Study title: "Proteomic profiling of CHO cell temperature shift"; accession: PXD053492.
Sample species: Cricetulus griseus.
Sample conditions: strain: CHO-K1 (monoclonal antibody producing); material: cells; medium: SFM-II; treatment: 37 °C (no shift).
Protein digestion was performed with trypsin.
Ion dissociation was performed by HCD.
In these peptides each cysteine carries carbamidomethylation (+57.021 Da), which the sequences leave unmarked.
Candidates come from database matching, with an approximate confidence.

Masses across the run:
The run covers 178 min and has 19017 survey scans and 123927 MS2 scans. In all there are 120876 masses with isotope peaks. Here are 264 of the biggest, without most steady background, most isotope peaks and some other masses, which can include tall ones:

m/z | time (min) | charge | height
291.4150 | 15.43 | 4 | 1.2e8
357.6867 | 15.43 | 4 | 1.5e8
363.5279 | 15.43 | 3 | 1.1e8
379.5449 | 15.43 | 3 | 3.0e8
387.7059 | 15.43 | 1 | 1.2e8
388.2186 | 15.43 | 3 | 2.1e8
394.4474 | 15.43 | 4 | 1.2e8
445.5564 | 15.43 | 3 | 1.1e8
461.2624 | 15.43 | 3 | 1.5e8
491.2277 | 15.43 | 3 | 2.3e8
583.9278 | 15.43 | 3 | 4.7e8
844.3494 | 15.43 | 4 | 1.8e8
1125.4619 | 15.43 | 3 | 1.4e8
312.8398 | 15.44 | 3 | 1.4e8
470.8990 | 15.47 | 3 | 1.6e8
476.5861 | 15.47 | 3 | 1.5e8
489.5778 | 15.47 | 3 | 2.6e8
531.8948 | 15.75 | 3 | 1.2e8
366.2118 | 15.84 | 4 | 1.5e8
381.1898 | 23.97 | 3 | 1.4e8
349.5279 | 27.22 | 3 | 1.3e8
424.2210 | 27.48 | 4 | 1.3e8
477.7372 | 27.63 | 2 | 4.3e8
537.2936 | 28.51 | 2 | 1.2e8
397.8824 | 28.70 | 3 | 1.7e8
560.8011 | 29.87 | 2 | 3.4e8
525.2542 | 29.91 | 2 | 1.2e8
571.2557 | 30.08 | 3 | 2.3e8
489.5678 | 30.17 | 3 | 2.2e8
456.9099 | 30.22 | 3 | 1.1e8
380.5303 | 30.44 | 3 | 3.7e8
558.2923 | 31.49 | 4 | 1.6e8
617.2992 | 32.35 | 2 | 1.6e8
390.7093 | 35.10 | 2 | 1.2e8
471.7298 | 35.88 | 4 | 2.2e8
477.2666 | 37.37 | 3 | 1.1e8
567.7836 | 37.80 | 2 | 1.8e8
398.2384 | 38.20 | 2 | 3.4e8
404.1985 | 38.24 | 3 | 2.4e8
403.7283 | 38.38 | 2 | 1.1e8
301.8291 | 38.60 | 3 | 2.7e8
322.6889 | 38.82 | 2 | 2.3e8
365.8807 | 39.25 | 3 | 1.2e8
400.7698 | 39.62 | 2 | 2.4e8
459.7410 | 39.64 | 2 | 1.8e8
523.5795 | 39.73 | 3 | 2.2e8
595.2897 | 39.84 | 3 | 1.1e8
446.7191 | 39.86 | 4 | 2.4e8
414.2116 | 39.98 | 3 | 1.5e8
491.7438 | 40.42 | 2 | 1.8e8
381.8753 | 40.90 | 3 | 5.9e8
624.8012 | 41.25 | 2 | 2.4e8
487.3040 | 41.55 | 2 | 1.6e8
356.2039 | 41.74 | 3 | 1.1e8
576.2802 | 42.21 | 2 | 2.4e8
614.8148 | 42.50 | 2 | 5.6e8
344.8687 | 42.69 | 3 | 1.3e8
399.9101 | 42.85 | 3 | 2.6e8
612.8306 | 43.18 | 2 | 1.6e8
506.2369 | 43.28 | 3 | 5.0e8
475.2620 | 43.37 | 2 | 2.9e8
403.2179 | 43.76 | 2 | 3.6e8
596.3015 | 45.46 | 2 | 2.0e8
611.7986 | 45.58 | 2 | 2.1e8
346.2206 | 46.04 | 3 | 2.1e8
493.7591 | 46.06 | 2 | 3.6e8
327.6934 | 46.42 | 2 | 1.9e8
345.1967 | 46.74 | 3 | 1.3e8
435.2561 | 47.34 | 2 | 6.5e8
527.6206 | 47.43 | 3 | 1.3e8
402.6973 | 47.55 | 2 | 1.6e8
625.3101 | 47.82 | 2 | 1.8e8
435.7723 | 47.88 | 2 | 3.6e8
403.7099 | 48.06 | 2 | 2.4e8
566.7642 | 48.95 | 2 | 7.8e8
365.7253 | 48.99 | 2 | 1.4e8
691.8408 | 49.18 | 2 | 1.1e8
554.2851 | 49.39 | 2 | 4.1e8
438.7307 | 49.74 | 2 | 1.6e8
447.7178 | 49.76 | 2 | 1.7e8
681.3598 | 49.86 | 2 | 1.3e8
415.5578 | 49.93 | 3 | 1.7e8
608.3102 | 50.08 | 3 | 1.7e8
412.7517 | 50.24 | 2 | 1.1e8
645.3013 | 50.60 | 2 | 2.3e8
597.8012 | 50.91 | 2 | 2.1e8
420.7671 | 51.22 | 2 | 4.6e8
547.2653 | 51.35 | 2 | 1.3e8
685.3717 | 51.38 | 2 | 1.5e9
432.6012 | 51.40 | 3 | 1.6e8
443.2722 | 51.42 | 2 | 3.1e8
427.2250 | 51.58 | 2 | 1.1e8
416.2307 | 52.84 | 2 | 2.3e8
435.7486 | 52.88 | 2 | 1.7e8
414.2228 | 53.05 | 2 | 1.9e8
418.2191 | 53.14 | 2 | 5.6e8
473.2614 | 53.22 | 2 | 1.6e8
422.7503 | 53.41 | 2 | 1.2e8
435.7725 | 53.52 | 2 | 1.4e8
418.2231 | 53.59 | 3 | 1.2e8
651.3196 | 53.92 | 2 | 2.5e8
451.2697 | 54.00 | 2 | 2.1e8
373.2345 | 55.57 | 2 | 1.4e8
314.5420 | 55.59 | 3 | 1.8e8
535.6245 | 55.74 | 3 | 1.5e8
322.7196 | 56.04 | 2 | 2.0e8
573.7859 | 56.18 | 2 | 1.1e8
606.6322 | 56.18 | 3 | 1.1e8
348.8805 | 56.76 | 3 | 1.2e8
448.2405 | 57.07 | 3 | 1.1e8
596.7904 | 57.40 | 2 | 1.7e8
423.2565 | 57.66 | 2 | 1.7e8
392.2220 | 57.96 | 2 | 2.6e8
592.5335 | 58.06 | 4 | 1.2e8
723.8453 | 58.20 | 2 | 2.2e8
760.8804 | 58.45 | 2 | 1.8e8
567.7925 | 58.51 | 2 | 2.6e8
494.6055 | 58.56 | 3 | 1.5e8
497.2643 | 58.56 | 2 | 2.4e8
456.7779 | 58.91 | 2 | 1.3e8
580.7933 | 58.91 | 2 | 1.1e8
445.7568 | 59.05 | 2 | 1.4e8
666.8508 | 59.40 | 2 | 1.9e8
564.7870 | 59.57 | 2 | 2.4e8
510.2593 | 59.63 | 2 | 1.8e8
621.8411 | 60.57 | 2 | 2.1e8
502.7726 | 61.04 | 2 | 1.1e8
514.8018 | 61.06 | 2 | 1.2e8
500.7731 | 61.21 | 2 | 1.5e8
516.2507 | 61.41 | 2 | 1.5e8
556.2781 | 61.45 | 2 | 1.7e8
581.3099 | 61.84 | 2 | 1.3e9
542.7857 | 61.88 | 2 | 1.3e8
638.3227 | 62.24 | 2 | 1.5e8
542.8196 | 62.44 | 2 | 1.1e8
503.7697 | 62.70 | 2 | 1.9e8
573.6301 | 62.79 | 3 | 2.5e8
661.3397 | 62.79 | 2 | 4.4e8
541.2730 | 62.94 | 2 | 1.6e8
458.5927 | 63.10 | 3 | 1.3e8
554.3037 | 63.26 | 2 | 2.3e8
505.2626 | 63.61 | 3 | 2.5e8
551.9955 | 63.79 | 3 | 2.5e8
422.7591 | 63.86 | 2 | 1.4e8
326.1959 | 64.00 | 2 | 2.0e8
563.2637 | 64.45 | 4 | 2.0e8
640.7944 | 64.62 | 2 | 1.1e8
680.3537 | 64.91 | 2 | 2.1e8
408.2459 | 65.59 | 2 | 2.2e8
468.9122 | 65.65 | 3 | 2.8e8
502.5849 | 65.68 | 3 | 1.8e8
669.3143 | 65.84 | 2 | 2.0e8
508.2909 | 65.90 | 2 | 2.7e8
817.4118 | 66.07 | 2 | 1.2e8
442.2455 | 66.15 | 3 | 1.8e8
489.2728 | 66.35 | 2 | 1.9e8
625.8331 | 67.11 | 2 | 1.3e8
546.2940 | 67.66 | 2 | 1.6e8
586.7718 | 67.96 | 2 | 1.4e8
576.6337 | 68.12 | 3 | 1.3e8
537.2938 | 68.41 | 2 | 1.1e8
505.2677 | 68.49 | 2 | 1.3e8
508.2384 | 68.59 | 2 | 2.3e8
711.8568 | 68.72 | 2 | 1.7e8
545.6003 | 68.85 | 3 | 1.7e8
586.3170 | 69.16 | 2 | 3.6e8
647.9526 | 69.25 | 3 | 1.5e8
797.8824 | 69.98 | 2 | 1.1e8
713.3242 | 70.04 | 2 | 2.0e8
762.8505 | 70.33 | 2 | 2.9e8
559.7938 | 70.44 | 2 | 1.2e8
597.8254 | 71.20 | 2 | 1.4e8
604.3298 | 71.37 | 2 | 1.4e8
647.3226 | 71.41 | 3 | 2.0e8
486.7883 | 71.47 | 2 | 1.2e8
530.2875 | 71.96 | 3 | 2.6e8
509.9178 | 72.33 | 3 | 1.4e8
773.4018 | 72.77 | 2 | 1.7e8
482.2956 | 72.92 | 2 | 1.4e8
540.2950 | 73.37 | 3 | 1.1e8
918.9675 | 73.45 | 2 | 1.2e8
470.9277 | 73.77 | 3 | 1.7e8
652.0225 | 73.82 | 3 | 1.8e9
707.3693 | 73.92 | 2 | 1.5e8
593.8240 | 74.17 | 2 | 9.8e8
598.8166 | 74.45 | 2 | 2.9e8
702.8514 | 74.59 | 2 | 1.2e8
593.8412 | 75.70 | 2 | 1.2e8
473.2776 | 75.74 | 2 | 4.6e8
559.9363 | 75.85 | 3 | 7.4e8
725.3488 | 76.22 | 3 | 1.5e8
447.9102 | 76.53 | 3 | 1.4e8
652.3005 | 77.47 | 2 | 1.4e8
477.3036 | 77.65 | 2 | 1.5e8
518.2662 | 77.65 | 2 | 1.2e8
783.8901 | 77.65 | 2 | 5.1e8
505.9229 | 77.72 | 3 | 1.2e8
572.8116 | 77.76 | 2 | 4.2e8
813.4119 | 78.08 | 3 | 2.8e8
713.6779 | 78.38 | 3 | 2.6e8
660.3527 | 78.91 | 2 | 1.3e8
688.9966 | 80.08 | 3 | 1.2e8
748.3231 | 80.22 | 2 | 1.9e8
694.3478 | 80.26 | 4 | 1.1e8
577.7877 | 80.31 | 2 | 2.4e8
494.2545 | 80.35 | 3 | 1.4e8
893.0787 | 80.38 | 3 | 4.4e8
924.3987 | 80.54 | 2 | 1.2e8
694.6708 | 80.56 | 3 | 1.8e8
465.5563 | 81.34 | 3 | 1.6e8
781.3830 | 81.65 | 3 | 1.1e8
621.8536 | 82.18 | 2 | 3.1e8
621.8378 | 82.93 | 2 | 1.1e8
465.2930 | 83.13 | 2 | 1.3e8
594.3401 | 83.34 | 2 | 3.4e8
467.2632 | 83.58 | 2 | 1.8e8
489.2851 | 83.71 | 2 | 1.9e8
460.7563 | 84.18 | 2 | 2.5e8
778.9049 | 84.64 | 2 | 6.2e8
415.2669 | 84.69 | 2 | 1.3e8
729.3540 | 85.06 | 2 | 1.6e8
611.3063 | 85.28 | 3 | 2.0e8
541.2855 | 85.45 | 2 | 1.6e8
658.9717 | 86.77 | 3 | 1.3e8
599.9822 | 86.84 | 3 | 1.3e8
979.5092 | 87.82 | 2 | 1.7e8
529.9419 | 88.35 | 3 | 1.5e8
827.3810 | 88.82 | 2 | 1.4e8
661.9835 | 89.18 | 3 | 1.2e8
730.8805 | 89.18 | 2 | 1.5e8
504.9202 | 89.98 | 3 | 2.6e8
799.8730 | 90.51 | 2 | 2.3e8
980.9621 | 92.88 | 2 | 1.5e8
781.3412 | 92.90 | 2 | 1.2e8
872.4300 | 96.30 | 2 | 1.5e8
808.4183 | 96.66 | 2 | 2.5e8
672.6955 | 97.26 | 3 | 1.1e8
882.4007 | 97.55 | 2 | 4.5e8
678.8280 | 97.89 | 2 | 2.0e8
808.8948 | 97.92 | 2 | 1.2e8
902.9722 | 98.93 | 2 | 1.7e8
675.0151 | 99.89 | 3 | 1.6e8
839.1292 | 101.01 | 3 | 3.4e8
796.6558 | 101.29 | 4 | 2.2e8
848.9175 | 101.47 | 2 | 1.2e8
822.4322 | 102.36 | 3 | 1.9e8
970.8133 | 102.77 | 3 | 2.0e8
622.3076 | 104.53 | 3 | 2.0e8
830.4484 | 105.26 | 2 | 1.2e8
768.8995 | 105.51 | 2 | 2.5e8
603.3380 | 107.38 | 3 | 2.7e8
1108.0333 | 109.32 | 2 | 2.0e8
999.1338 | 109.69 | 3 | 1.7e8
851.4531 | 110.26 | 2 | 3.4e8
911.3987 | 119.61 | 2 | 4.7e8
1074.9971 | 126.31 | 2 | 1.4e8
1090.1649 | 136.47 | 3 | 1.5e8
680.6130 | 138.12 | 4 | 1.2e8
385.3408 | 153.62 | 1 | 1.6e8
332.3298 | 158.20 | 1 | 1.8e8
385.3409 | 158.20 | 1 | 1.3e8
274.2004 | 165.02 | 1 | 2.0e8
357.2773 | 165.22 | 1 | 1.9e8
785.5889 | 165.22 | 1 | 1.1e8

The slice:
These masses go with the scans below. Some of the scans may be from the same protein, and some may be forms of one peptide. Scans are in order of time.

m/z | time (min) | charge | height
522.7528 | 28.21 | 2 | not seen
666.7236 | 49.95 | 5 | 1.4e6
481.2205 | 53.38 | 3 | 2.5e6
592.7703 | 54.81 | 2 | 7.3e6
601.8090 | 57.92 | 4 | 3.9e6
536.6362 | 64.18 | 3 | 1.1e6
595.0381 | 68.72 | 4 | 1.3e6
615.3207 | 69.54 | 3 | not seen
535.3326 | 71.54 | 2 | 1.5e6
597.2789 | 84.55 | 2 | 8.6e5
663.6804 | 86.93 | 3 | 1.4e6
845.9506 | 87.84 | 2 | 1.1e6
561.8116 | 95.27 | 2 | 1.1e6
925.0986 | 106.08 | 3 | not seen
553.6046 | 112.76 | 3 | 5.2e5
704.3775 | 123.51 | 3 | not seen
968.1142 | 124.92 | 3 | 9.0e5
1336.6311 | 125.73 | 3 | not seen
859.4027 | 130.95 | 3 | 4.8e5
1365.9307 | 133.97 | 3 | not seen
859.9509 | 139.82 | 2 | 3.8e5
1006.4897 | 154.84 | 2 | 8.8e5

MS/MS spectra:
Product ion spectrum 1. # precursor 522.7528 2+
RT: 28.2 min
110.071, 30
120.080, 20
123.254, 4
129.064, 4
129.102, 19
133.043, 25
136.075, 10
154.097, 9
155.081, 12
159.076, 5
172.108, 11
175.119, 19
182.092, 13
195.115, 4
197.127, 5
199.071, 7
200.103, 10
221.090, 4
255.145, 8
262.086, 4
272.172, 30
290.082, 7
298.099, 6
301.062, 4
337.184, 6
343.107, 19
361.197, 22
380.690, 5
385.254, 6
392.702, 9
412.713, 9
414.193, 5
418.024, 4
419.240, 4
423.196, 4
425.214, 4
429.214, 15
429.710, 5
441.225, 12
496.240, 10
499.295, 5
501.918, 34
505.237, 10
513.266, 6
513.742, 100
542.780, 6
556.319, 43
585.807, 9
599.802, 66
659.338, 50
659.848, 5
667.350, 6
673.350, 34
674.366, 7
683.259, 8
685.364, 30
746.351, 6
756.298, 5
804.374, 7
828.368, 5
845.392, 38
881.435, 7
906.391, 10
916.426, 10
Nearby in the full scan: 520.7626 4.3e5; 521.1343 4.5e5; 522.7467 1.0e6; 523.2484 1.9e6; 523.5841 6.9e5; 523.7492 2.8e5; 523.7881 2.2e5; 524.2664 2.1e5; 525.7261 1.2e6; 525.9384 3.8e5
Best candidate: QACEGNLPR
Assignment confidence: 90%
Protein: Anaphase-promoting complex subunit 1 (Anapc1, A0A8C2N0R8)
What each peak is:
ion	m/z
y1+	175.119
y2+	272.172
y3+	385.254
y4+	499.295
y5+	556.319
y6+	685.364
y7+	845.392
y7++	423.196
y8+	916.426
b2+	200.103
y2-NH3+	255.145
y6-H2O+	667.350
y7-NH3+	828.368
y7-H2O++	414.193
b2-H2O+	182.092
b3-NH3+	343.107
b7-NH3+	756.298
a2+	172.108
p-H2O++	513.742
Imm-C(cam)	133.043

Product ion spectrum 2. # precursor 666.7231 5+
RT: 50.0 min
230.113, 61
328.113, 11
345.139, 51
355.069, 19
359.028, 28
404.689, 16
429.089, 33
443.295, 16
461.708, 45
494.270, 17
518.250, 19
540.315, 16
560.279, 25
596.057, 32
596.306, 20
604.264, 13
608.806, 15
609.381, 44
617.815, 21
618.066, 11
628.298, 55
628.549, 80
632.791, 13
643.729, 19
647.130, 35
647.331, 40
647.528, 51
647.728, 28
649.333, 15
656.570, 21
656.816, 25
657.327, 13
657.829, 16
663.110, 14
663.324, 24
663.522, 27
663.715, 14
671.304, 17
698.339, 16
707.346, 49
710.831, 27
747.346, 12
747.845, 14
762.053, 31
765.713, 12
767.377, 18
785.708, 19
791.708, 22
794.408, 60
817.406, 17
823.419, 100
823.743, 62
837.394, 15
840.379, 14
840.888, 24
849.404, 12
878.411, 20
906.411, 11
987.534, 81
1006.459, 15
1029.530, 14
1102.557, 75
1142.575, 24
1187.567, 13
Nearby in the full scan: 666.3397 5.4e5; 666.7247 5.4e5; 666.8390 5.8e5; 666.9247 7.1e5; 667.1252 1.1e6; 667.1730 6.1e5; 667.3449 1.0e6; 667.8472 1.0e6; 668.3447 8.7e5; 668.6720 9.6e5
Best candidate: RPSTNDHNLGDGVGLVHSNTATEHIPS[Phospho]PAKK
Assignment confidence: 90%
Protein: Hydroxymethylglutaryl-CoA synthase, cytoplasmic (HMGCS1, P13704)
What each peak is:
ion	m/z
y4+	443.295
y6+	707.346
y10+	1187.567
y15++	849.404
y22+++	765.713
b6+	671.304
b7++	404.689
b8++	461.708
b9++	518.250
b11++	604.264
b12++	632.791
b14++	710.831
b15++	767.377
b23+++	791.708
b24+++	837.394
y6-H3PO4+	609.381
y15-NH3++	840.888
p-H3PO4^5	647.130
p-NH3^5	663.324
p-H3PO4^5 iso1	647.331
p-H3PO4^5 iso2	647.528
p-H3PO4^5 iso3	647.728
p-NH3^5 iso1	663.522

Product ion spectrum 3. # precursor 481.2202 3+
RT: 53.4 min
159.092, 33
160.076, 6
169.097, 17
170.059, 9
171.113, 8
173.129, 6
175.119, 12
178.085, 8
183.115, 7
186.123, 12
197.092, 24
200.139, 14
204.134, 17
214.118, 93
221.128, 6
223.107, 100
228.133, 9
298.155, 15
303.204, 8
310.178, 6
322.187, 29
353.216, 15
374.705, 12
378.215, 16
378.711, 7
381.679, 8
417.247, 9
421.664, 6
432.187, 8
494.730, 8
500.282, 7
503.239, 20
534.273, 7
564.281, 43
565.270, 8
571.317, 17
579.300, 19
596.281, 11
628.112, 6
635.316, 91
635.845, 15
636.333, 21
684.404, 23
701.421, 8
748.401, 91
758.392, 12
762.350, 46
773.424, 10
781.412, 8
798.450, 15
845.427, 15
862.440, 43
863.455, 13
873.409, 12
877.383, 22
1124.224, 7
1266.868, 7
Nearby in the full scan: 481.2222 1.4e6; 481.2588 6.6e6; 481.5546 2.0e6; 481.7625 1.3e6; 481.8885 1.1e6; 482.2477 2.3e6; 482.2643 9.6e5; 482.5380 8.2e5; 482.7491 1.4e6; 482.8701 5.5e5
Best candidate: SYWKDPNNDFR
Assignment confidence: 99%
Protein: Thioredoxin domain-containing protein 17 (I79_013736, G3HSA7)
What each peak is:
ion	m/z
y1+	175.119
y2+	322.187
y6+	762.350
y6++	381.679
y7+	877.383
y8++	503.239
y9++	596.281
b4+	565.270
y8-NH3++	494.730
a2+	223.107
Imm-W	159.092
Looks chimeric with: VNLAM[Oxidation]NVGK, charge 2, m/z 481.26; its peaks: y2+ 204.134, b2+ 214.118, y3+ 303.204, y4+ 417.247, y5+ 564.281, y6+ 635.316, y7+ 748.401, y8+ 862.440

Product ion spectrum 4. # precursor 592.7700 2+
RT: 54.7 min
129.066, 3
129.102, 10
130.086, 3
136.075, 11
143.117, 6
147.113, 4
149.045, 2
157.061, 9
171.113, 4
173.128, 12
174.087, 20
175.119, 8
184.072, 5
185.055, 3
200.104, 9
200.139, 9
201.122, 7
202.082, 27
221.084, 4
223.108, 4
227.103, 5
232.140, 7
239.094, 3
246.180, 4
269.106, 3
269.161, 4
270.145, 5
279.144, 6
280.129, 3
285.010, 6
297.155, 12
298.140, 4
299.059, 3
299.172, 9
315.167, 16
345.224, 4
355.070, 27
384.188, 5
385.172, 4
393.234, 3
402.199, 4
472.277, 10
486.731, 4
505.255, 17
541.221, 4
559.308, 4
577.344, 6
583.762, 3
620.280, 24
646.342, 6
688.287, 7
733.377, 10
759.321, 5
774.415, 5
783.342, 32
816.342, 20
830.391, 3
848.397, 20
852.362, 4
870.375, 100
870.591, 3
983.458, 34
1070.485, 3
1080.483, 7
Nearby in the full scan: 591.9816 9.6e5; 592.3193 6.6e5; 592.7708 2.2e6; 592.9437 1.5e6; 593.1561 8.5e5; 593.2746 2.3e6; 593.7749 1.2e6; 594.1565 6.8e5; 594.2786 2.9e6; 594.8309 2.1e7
Best candidate: NSLSYDCIGR
Assignment confidence: 99%
Protein: Hydroxymethylglutaryl-CoA synthase, cytoplasmic (HMGCS1, P13704)
What each peak is:
ion	m/z
y1+	175.119
y2+	232.140
y3+	345.224
y4+	505.255
y5+	620.280
y6+	783.342
y7+	870.375
y8+	983.458
y9+	1070.485
b2+	202.082
b3+	315.167
b4+	402.199
y7-H2O+	852.362
b2-H2O+	184.072
b2-NH3+	185.055
b3-H2O+	297.155
b3-NH3+	298.140
b4-H2O+	384.188
b4-NH3+	385.172
a2+	174.087
p-H2O++	583.762
int. IG-CO	143.117
int. IG	171.113
int. SL-CO	173.128
int. SL	201.122
Imm-Y	136.075

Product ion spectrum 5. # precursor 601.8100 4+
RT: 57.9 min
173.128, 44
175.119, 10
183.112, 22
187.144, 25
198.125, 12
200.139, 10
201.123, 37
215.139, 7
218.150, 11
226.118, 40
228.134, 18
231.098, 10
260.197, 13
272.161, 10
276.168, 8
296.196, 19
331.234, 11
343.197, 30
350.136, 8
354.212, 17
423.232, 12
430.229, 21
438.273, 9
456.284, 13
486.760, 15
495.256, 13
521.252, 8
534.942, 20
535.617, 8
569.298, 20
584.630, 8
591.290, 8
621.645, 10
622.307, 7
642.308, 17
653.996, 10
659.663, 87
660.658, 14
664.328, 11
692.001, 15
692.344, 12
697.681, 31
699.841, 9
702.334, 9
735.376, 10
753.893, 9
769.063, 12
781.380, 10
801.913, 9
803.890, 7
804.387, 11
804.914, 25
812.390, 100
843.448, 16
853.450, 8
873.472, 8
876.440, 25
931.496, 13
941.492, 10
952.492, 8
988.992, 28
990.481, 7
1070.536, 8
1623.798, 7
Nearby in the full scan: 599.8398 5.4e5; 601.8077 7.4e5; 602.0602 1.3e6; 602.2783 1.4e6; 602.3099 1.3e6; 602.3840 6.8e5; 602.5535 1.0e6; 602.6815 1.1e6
Best candidate: VTLNPQKPQAEQEENKFTFR
Assignment confidence: 99%
Protein: Anaphase-promoting complex subunit 1 (Anapc1, A0A8C2N0R8)
What each peak is:
ion	m/z
y1+	175.119
y3+	423.232
y7+	941.492
y8+	1070.536
y10++	664.328
y11++	699.841
y13+	1623.798
y13++	812.390
y14++	876.440
y14+++	584.630
y16++	988.992
y16+++	659.663
y17+++	697.681
y18+++	735.376
y19+++	769.063
b2+	201.123
y9-NH3++	591.290
y13-NH3++	803.890
b2-H2O+	183.112
b3-H2O+	296.196
a2+	173.128
int. TL-CO	187.144
int. PQ-CO	198.125
int. LN-CO	200.139
int. TL	215.139
int. PQ	226.118
int. LN	228.134
int. PQK	354.212
y13-NH3++ iso1	804.387

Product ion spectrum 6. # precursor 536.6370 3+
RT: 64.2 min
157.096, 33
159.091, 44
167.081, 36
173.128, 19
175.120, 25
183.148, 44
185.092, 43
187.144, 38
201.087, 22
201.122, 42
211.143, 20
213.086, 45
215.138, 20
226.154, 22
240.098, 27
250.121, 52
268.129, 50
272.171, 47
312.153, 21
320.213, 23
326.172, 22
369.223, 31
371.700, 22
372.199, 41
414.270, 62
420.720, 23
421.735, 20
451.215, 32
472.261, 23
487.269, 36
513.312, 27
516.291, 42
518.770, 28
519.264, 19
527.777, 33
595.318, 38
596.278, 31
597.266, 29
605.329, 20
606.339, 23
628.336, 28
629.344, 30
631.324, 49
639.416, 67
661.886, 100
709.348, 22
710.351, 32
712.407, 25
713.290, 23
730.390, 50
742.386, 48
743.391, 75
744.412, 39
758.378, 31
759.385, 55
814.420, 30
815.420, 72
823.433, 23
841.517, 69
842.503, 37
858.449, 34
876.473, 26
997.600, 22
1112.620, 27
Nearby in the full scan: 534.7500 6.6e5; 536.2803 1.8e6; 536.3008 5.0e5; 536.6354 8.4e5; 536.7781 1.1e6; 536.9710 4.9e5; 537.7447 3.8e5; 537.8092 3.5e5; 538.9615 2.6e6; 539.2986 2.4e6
Best candidate: PSTPLDGVTTPKPLGK
Assignment confidence: 90%
Protein: Anaphase-promoting complex subunit 1 (Anapc1, A0A8C2N0R8)
What each peak is:
ion	m/z
y4+	414.270
y6+	639.416
y6++	320.213
y8+	841.517
y10+	997.600
y11+	1112.620
y13++	661.886
y14++	712.407
b2+	185.092
b2-H2O+	167.081
b3-H2O+	268.129
a2+	157.096
int. PLD	326.172

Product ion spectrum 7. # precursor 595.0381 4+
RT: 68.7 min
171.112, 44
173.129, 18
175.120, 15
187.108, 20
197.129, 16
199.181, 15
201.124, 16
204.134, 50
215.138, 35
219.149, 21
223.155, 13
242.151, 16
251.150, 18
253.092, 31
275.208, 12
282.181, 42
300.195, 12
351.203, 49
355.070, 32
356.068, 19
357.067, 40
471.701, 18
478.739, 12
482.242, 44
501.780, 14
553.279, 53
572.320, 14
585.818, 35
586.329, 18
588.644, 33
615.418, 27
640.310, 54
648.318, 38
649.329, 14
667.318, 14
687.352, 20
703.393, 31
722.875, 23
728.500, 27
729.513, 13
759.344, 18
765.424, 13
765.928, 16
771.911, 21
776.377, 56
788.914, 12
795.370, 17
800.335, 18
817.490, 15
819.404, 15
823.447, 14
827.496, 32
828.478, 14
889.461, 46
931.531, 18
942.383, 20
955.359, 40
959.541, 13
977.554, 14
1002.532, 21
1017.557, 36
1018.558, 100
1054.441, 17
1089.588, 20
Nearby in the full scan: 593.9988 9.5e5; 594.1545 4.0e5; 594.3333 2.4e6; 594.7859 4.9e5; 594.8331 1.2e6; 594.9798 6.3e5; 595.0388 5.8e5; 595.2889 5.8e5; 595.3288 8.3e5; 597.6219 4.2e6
Best candidate: none found

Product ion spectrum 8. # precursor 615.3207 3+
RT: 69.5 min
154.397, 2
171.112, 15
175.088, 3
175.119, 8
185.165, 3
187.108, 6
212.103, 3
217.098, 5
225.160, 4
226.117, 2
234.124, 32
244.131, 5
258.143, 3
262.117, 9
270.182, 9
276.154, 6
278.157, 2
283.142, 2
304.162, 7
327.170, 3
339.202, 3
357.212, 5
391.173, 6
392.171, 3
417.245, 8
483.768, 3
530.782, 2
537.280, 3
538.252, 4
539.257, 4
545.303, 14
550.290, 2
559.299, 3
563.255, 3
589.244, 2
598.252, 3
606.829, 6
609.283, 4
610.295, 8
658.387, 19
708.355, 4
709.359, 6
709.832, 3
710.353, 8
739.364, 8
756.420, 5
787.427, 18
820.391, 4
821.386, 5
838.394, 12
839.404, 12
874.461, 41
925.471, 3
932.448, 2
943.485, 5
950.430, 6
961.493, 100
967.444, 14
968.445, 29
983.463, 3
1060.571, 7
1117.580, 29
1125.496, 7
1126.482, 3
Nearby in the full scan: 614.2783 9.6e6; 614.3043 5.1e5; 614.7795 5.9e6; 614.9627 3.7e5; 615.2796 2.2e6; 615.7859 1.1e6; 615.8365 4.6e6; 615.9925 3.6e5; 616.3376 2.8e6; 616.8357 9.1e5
Best candidate: unassigned

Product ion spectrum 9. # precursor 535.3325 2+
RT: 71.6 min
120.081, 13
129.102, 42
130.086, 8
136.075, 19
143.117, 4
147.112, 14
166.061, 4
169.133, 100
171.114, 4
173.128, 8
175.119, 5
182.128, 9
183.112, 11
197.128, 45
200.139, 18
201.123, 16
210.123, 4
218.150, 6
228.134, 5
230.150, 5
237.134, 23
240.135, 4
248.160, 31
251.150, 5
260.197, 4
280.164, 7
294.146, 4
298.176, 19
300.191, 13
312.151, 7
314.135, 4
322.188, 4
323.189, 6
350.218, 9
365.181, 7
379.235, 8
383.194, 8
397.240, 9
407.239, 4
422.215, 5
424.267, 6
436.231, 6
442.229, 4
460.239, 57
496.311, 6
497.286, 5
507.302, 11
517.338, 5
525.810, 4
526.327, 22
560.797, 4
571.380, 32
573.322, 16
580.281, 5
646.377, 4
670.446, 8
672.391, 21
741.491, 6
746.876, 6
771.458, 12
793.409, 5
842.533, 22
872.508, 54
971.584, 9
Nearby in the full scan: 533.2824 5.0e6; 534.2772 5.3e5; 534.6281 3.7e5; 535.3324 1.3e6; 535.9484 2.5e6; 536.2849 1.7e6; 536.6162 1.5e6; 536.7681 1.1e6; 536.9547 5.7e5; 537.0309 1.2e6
Best candidate: QVTAVPTLLK
Assignment confidence: 99%
Protein: Thioredoxin domain-containing protein 17 (I79_013736, G3HSA7)
What each peak is:
ion	m/z
y1+	147.112
y2+	260.197
y5+	571.380
y6+	670.446
y7+	741.491
y8+	842.533
b2+	228.134
y1-H2O+	129.102
y1-NH3+	130.086
b2-H2O+	210.123
b3-NH3+	312.151
b4-NH3+	383.194
a2+	200.139
p-H2O++	526.327

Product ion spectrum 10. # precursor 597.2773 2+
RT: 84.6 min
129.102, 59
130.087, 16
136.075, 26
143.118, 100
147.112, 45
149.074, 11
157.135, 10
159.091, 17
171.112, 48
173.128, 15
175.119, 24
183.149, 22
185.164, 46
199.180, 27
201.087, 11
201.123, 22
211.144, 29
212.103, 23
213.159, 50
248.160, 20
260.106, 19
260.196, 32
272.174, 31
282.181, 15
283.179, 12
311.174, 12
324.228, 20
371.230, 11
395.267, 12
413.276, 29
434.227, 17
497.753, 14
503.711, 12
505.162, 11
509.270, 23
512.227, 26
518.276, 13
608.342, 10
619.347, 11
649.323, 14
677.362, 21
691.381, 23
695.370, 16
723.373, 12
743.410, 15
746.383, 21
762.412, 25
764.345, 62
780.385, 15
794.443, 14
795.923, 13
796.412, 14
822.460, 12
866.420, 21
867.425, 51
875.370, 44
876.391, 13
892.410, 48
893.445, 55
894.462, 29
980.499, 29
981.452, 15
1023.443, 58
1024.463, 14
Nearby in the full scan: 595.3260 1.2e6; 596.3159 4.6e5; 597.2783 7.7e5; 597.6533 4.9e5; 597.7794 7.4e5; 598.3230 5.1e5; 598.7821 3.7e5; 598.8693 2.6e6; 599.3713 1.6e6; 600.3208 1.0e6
Best candidate: GLMQDMEELK
Assignment confidence: 99%
Protein: CAP-Gly domain-containing linker protein 1 isoform X1 (Clip1, A0A9J7GTR7)
What each peak is:
ion	m/z
y1+	147.112
y2+	260.196
y4+	518.276
y5+	649.323
y6+	764.345
y7+	892.410
y8+	1023.443
y8++	512.227
b2+	171.112
y1-H2O+	129.102
y1-NH3+	130.087
y3-H2O+	371.230
y7-NH3+	875.370
y8-NH3++	503.711
a2+	143.118
int. DMEE	505.162

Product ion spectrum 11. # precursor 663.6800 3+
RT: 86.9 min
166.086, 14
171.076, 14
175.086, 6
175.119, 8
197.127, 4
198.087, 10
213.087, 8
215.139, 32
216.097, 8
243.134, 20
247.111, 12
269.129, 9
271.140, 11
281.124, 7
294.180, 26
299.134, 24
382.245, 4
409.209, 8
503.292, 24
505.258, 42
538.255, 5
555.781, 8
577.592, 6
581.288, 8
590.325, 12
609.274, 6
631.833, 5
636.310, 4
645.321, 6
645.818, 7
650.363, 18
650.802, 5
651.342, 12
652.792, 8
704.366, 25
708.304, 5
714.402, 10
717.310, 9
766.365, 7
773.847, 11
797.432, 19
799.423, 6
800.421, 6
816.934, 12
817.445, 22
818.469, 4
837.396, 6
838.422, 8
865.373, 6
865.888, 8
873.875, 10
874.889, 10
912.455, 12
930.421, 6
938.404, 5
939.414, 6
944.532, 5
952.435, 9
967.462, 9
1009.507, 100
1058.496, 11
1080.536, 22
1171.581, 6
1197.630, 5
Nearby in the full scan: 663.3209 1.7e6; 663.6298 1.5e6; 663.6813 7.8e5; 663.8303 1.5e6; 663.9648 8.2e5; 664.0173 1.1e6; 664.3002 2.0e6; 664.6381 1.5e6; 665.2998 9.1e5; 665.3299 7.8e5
Best candidate: GSVEEEKIDAILNSSQIR at M+1
Assignment confidence: 90%
Protein: Spermatogenesis-defective protein 39 homolog (Vipas39, G3H639)
What each peak is:
ion	m/z
y1+	175.119
y4+	503.292
y5+	590.325
y6+	704.366
y7+	817.445
b10+	1058.496
b11+	1171.581
y7-NH3+	800.421
y14-H2O++	799.423

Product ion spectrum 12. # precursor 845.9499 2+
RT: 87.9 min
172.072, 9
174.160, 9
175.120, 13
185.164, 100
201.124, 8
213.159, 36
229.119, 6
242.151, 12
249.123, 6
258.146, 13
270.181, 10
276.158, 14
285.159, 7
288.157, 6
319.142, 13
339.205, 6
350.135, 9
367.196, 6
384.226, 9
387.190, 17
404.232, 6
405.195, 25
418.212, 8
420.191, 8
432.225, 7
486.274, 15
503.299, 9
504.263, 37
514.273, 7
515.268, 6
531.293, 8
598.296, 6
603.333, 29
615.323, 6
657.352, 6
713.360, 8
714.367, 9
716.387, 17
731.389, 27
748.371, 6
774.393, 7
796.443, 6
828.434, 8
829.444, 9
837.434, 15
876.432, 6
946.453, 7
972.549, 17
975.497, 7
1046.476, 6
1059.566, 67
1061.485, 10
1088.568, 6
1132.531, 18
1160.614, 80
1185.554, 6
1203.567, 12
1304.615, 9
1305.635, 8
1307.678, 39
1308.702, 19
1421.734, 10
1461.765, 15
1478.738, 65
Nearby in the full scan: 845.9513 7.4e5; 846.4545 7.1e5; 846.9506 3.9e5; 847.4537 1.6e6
Best candidate: VIGNFTSQLQVVEEK
Assignment confidence: 99%
Protein: CAP-Gly domain-containing linker protein 1 isoform X1 (Clip1, A0A9J7GTR7)
What each peak is:
ion	m/z
y2+	276.158
y3+	405.195
y4+	504.263
y5+	603.333
y6+	731.389
y8+	972.549
y9+	1059.566
y10+	1160.614
y11+	1307.678
y12+	1421.734
y13+	1478.738
b2+	213.159
b3+	270.181
b4+	384.226
b5+	531.293
b10+	1088.568
y2-H2O+	258.146
y3-H2O+	387.190
y6-NH3+	714.367
b4-NH3+	367.196
b5-NH3+	514.273
b6-NH3+	615.323
a2+	185.164
a5+	503.299
p-NH3++	837.434
int. GN	172.072
int. VE-CO	201.124
int. VE	229.119
int. QL	242.151
int. FT	249.123
int. GNF	319.142
int. IGNF	432.225

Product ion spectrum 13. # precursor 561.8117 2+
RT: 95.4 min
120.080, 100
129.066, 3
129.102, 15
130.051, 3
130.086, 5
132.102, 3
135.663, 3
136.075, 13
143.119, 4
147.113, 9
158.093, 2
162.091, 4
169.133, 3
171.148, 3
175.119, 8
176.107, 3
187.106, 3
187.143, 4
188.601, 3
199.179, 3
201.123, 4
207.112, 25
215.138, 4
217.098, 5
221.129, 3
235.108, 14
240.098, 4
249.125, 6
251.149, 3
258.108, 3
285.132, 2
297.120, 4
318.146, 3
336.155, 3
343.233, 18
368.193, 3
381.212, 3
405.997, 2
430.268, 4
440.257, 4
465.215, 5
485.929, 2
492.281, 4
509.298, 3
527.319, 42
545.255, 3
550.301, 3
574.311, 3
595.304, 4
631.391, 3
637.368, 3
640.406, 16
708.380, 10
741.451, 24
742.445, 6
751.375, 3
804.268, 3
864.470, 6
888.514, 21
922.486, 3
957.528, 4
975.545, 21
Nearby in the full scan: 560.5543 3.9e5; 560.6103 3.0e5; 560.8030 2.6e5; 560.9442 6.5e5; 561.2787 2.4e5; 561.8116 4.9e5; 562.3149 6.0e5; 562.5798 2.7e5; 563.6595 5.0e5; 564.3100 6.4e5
Best candidate: FSFTLPSPVK
Assignment confidence: 99%
Protein: Very-long-chain (3R)-3-hydroxyacyl-CoA dehydratase (Hacd3, A0A8C2MJV0)
What each peak is:
ion	m/z
y1+	147.113
y3+	343.233
y4+	430.268
y5+	527.319
y6+	640.406
y7+	741.451
y8+	888.514
y9+	975.545
b2+	235.108
y1-H2O+	129.102
y1-NH3+	130.086
y9-H2O+	957.528
b2-H2O+	217.098
b4-H2O+	465.215
a2+	207.112
int. TL-CO	187.143
int. TL	215.138
int. FT-CO	221.129
int. FT	249.125
int. SFT-H2O	318.146
int. SFT	336.155
int. PSPV	381.212
Imm-F	120.080

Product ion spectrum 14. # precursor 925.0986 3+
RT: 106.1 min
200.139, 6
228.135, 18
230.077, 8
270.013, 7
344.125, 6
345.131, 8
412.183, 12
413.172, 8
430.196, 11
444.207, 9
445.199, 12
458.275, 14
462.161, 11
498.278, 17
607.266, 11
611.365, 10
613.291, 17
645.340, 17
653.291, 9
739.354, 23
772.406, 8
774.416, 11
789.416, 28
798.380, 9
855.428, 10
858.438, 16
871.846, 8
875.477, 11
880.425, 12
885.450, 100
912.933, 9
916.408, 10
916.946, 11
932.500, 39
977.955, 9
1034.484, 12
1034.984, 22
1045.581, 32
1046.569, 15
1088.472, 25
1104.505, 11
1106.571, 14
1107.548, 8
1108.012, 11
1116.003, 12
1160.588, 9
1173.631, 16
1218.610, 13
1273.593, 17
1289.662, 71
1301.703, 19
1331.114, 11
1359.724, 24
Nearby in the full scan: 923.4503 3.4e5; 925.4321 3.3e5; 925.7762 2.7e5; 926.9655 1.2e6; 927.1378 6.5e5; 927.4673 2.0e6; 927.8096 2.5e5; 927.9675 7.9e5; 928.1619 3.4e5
Best candidate: LNDSLYNEDCTFQQLGTYIHSVR
Assignment confidence: 99%
Protein: Anaphase-promoting complex subunit 1 (Anapc1, A0A8C2N0R8)
What each peak is:
ion	m/z
y4+	498.278
y5+	611.365
y6+	774.416
y7+	875.477
y8+	932.500
y9+	1045.581
y10+	1173.631
y11+	1301.703
y14++	855.428
y15++	912.933
y17++	1034.484
y18++	1116.003
y21++	1273.593
b2+	228.135
b4+	430.196
y7-NH3+	858.438
b4-H2O+	412.183
b4-NH3+	413.172
a2+	200.139
y17++ iso1	1034.984

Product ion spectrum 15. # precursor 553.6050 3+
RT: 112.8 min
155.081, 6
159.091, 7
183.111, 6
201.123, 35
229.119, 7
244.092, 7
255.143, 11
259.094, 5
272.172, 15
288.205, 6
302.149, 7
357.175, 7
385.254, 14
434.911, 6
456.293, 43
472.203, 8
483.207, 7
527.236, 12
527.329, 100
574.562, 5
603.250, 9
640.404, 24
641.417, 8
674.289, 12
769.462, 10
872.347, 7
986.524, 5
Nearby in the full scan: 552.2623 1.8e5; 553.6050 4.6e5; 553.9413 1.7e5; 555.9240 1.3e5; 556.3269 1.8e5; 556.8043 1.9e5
Best candidate: DLQDMASEEIAALPR
Assignment confidence: 99%
Protein: 28S ribosomal protein S14, mitochondrial (Mrps14, G3GZL8)
What each peak is:
ion	m/z
y2+	272.172
y3+	385.254
y4+	456.293
y5+	527.329
y6+	640.404
y7+	769.462
b2+	229.119
b3+	357.175
b4+	472.203
b5+	603.250
b6+	674.289
y2-NH3+	255.143
b8-H2O+	872.347
a2+	201.123
int. QD	244.092
int. EE	259.094

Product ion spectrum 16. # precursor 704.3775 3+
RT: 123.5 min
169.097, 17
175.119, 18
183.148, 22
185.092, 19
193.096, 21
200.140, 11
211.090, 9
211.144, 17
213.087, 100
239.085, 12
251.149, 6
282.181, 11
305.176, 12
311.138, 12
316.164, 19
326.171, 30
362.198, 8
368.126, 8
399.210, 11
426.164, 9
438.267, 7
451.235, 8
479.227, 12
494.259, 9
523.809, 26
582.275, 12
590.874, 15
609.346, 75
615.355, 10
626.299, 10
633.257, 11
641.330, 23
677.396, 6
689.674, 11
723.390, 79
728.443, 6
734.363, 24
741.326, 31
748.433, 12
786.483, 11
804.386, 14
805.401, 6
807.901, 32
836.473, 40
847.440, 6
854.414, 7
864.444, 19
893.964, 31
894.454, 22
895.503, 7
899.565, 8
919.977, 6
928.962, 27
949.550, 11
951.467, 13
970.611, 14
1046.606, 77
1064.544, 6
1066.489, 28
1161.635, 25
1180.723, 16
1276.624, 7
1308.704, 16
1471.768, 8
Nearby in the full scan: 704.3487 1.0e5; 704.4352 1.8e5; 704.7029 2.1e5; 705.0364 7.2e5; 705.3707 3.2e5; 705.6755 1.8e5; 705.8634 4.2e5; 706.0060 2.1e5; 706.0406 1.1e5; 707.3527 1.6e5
Best candidate: HLPPLGLEGSTNFAELLFR
Assignment confidence: 90%
Protein: Anaphase-promoting complex subunit 1 (Anapc1, A0A8C2N0R8)
What each peak is:
ion	m/z
y1+	175.119
y5+	677.396
y6+	748.433
y7+	895.503
b2+	251.149
b6+	615.355
b7+	728.443

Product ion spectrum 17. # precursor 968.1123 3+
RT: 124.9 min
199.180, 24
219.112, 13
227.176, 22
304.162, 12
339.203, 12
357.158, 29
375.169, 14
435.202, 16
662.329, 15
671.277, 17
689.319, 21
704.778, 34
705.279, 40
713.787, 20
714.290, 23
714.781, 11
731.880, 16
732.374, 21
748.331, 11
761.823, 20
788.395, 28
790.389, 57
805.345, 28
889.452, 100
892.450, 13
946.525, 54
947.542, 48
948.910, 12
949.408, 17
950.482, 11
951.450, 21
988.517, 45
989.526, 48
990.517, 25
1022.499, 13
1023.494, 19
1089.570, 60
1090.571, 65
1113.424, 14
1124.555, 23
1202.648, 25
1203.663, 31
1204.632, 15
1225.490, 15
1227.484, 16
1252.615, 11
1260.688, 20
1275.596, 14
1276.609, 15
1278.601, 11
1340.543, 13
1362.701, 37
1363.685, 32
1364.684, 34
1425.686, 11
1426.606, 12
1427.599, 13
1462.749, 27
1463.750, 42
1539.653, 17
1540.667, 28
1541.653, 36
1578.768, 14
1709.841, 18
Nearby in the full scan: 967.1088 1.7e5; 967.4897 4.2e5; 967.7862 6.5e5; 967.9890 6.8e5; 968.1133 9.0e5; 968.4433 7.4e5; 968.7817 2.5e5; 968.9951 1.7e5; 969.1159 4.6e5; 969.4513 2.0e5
Best candidate: MGFCTDREDINSLCLTVVQNLMER at M+1
Assignment confidence: 80%
Next best: MGFCTDREDIN[Deamidated]SLCLTVVQNLMER (5%)
Protein: Hydroxymethylglutaryl-CoA synthase, cytoplasmic (HMGCS1, P13704)
What each peak is, taking the likeliest candidate:
ion	m/z
y2+	304.162
y3+	435.202
y5+	662.329
y6+	790.389
y7+	889.452
y8+	988.517
y9+	1089.570
y10+	1202.648
y11+	1362.701
b10+	1225.490
b12++	713.787
b13+	1539.653
b12-H2O++	704.778
b12-NH3++	705.279
b13-NH3++	761.823
b16-NH3++	948.910
int. CLT-H2O	357.158
int. CLT	375.169
b12++ iso1	714.290
b16-NH3++ iso1	949.408
y8+ iso1	989.526
y9+ iso1	1090.571
b13+ iso1	1540.667

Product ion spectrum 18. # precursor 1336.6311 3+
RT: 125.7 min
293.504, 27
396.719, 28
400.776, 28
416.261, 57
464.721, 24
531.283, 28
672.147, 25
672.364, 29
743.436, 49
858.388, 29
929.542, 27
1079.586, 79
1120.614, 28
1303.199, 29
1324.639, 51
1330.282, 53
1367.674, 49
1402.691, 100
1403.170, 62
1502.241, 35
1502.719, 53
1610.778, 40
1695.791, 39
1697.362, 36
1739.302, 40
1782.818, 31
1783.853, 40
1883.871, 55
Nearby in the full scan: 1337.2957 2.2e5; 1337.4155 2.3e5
Best candidate: QLNSSSGNTDAQAEEDERAQESQIDFLNSVIVDLQR at M+1
Assignment confidence: 80%
Next best: QLN[Deamidated]SSSGNTDAQAEEDERAQESQIDFLNSVIVDLQR (10%)
Protein: CAP-Gly domain-containing linker protein 1 isoform X1 (Clip1, A0A9J7GTR7)
What each peak is, taking the likeliest candidate:
ion	m/z
y3+	416.261
y4+	531.283
y6+	743.436
y8+	929.542
y24++	1402.691
y26++	1502.241
y30++	1695.791
y31++	1739.302
y32++	1782.818
p-H2O+++	1330.282

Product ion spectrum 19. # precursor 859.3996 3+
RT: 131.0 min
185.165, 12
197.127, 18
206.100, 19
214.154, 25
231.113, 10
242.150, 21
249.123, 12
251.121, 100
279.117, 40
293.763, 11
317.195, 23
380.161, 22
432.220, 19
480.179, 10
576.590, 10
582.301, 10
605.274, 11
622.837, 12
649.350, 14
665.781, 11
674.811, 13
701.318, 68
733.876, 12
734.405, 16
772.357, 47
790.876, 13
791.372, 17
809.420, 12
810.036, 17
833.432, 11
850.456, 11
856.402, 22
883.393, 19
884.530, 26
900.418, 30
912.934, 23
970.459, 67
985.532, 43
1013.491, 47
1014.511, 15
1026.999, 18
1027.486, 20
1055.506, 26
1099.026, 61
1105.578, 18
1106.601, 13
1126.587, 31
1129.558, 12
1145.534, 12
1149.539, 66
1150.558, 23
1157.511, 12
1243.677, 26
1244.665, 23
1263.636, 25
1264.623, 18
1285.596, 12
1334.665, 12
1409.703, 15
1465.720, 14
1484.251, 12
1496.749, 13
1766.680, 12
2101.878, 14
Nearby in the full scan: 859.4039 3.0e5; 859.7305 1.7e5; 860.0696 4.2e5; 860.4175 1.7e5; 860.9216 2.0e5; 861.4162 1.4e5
Best candidate: MFTSGIDIMDMAHLLQAPGDDAAR
Assignment confidence: 99%
Protein: Delta(3,5)-Delta(2,4)-dienoyl-CoA isomerase, mitochondrial (Ech1, A0A8C2QK02)
What each peak is:
ion	m/z
y3+	317.195
y4+	432.220
y7+	701.318
y8+	772.357
y9+	900.418
y10+	1013.491
y11+	1126.587
y12+	1263.636
y13+	1334.665
y14+	1465.720
y15++	790.876
y16++	856.402
y17++	912.934
y18++	970.459
y19++	1026.999
y20++	1055.506
y21++	1099.026
y22++	1149.539
b2+	279.117
b3+	380.161
y9-NH3+	883.393
b22-NH3++	1157.511
a2+	251.121
int. LQ-CO	214.154
int. FT-H2O	231.113
int. LQ	242.150
int. FT	249.123
y15++ iso1	791.372

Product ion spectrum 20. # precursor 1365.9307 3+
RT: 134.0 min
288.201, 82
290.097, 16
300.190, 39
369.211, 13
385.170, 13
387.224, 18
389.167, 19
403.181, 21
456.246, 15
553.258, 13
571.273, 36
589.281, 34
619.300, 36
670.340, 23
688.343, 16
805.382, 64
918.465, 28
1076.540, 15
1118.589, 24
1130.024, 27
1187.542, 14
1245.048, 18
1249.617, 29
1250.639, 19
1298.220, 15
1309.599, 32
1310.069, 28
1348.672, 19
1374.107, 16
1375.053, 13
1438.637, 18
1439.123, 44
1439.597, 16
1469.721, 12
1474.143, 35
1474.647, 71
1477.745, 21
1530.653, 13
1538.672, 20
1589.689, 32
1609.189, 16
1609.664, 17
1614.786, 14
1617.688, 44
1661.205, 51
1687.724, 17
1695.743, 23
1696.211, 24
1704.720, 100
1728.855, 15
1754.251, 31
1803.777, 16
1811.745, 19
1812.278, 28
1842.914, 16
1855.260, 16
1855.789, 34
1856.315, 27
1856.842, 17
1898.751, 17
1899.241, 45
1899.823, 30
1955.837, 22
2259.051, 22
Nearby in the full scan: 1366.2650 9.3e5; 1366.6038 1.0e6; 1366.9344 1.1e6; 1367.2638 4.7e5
Best candidate: SVLSSDVSSGTEAEEEDDGMNDLNHEVMSLIWSEDLR
Assignment confidence: 99%
Protein: Anaphase-promoting complex subunit 1 (Anapc1, A0A8C2N0R8)
What each peak is:
ion	m/z
y2+	288.201
y5+	619.300
y6+	805.382
y7+	918.465
y9+	1118.589
y10+	1249.617
y11+	1348.672
y12+	1477.745
y13+	1614.786
y14+	1728.855
y19+	2259.051
y19++	1130.024
y20++	1187.542
y21++	1245.048
y22++	1309.599
y23++	1374.107
y24++	1438.637
y25++	1474.143
y26++	1538.672
y28++	1617.688
y29++	1661.205
y30++	1704.720
y31++	1754.251
y32++	1811.745
y33++	1855.260
b3+	300.190
b4+	387.224
b6+	589.281
b7+	688.343
b30++	1589.689
y28-NH3++	1609.189
y30-H2O++	1695.743
y30-NH3++	1696.211
b4-H2O+	369.211
b5-H2O+	456.246
b6-H2O+	571.273
b7-H2O+	670.340
int. SSD	290.097
int. SSDV	389.167
int. LSSD	403.181
y25++ iso1	1474.647

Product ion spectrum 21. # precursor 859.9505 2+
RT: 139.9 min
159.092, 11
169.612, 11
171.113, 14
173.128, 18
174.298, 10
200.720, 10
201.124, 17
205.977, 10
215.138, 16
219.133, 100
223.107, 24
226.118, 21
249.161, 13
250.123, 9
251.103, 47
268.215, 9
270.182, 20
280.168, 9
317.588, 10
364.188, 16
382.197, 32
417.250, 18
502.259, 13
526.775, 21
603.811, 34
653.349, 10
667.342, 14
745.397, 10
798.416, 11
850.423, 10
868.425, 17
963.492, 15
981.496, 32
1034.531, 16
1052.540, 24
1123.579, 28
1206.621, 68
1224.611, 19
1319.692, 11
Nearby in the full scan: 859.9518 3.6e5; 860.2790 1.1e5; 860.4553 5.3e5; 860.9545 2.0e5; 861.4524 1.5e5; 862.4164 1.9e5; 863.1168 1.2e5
Best candidate: IGVFSYGSGLAATLYSL
Assignment confidence: 99%
Protein: Hydroxymethylglutaryl-CoA synthase, cytoplasmic (HMGCS1, P13704)
What each peak is:
ion	m/z
y2+	219.133
y3+	382.197
b2+	171.113
b3+	270.182
b4+	417.250
b6+	667.342
b9+	868.425
b10+	981.496
b11+	1052.540
b12+	1123.579
b13+	1224.611
y2-H2O+	201.124
y3-H2O+	364.188
b9-H2O+	850.423
b10-H2O+	963.492
b11-H2O+	1034.531
b13-H2O+	1206.621
b14-H2O+	1319.692
int. TL	215.138
int. SY-CO	223.107
int. SY	251.103

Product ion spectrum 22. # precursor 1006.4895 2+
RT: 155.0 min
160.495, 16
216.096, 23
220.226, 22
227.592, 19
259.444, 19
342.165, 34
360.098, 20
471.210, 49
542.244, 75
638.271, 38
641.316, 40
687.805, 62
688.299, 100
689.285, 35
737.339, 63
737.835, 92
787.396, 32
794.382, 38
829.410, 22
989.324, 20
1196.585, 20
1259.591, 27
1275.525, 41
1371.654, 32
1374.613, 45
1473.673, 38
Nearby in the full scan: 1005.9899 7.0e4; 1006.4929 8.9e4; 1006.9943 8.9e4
Best candidate: none found

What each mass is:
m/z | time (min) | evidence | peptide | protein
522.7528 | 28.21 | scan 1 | QACEGNLPR | Anapc1
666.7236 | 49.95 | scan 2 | RPSTNDHNLGDGVGLVHSNTATEHIPS[Phospho]PAKK | HMGCS1
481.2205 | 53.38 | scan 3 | SYWKDPNNDFR | Thioredoxin domain-containing protein 17 (G3HSA7)
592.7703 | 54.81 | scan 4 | NSLSYDCIGR | HMGCS1
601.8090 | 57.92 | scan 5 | VTLNPQKPQAEQEENKFTFR | Anapc1
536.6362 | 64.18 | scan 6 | PSTPLDGVTTPKPLGK | Anapc1
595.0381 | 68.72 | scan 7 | unknown | -
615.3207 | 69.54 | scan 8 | unknown | -
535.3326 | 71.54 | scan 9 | QVTAVPTLLK | Thioredoxin domain-containing protein 17 (G3HSA7)
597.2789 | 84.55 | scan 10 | GLMQDMEELK | Clip1
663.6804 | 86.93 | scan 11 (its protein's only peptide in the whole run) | GSVEEEKIDAILNSSQIR at M+1 | Vipas39 (rests on one peptide)
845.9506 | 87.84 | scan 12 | VIGNFTSQLQVVEEK | Clip1
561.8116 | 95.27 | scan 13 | FSFTLPSPVK | Hacd3
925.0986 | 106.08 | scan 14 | LNDSLYNEDCTFQQLGTYIHSVR | Anapc1
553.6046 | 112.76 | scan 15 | DLQDMASEEIAALPR | Mrps14
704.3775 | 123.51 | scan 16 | HLPPLGLEGSTNFAELLFR | Anapc1
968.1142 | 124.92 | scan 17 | MGFCTDREDINSLCLTVVQNLMER at M+1 (uncertain) | HMGCS1
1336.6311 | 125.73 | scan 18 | QLNSSSGNTDAQAEEDERAQESQIDFLNSVIVDLQR at M+1 (uncertain) | Clip1
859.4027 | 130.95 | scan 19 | MFTSGIDIMDMAHLLQAPGDDAAR | Ech1
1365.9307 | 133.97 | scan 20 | SVLSSDVSSGTEAEEEDDGMNDLNHEVMSLIWSEDLR | Anapc1
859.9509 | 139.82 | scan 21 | IGVFSYGSGLAATLYSL | HMGCS1
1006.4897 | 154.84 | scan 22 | unknown | -

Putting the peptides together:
- Scans 1, 5, 6, 14, 16 and 20: 6 peptides of Anaphase-promoting complex subunit 1 (Anapc1, A0A8C2N0R8). These scans cover residues 528-543, 566-588, 899-918, 986-994, 997-1033 and 1899-1917 of its 1944 residues.
- Scans 2, 4, 17 and 21: 4 peptides of Hydroxymethylglutaryl-CoA synthase, cytoplasmic (HMGCS1, P13704). These scans cover residues 56-89, 370-386 and 469-499 of its 520 residues.
- Scans 3 and 9: 2 peptides of Thioredoxin domain-containing protein 17 (I79_013736, G3HSA7). These scans cover residues 128-138 and 142-151 of its 176 residues.
- Scans 10, 12 and 18: 3 peptides of CAP-Gly domain-containing linker protein 1 isoform X1 (Clip1, A0A9J7GTR7). These scans cover residues 757-771, 1066-1075 and 2055-2090 of its 2193 residues.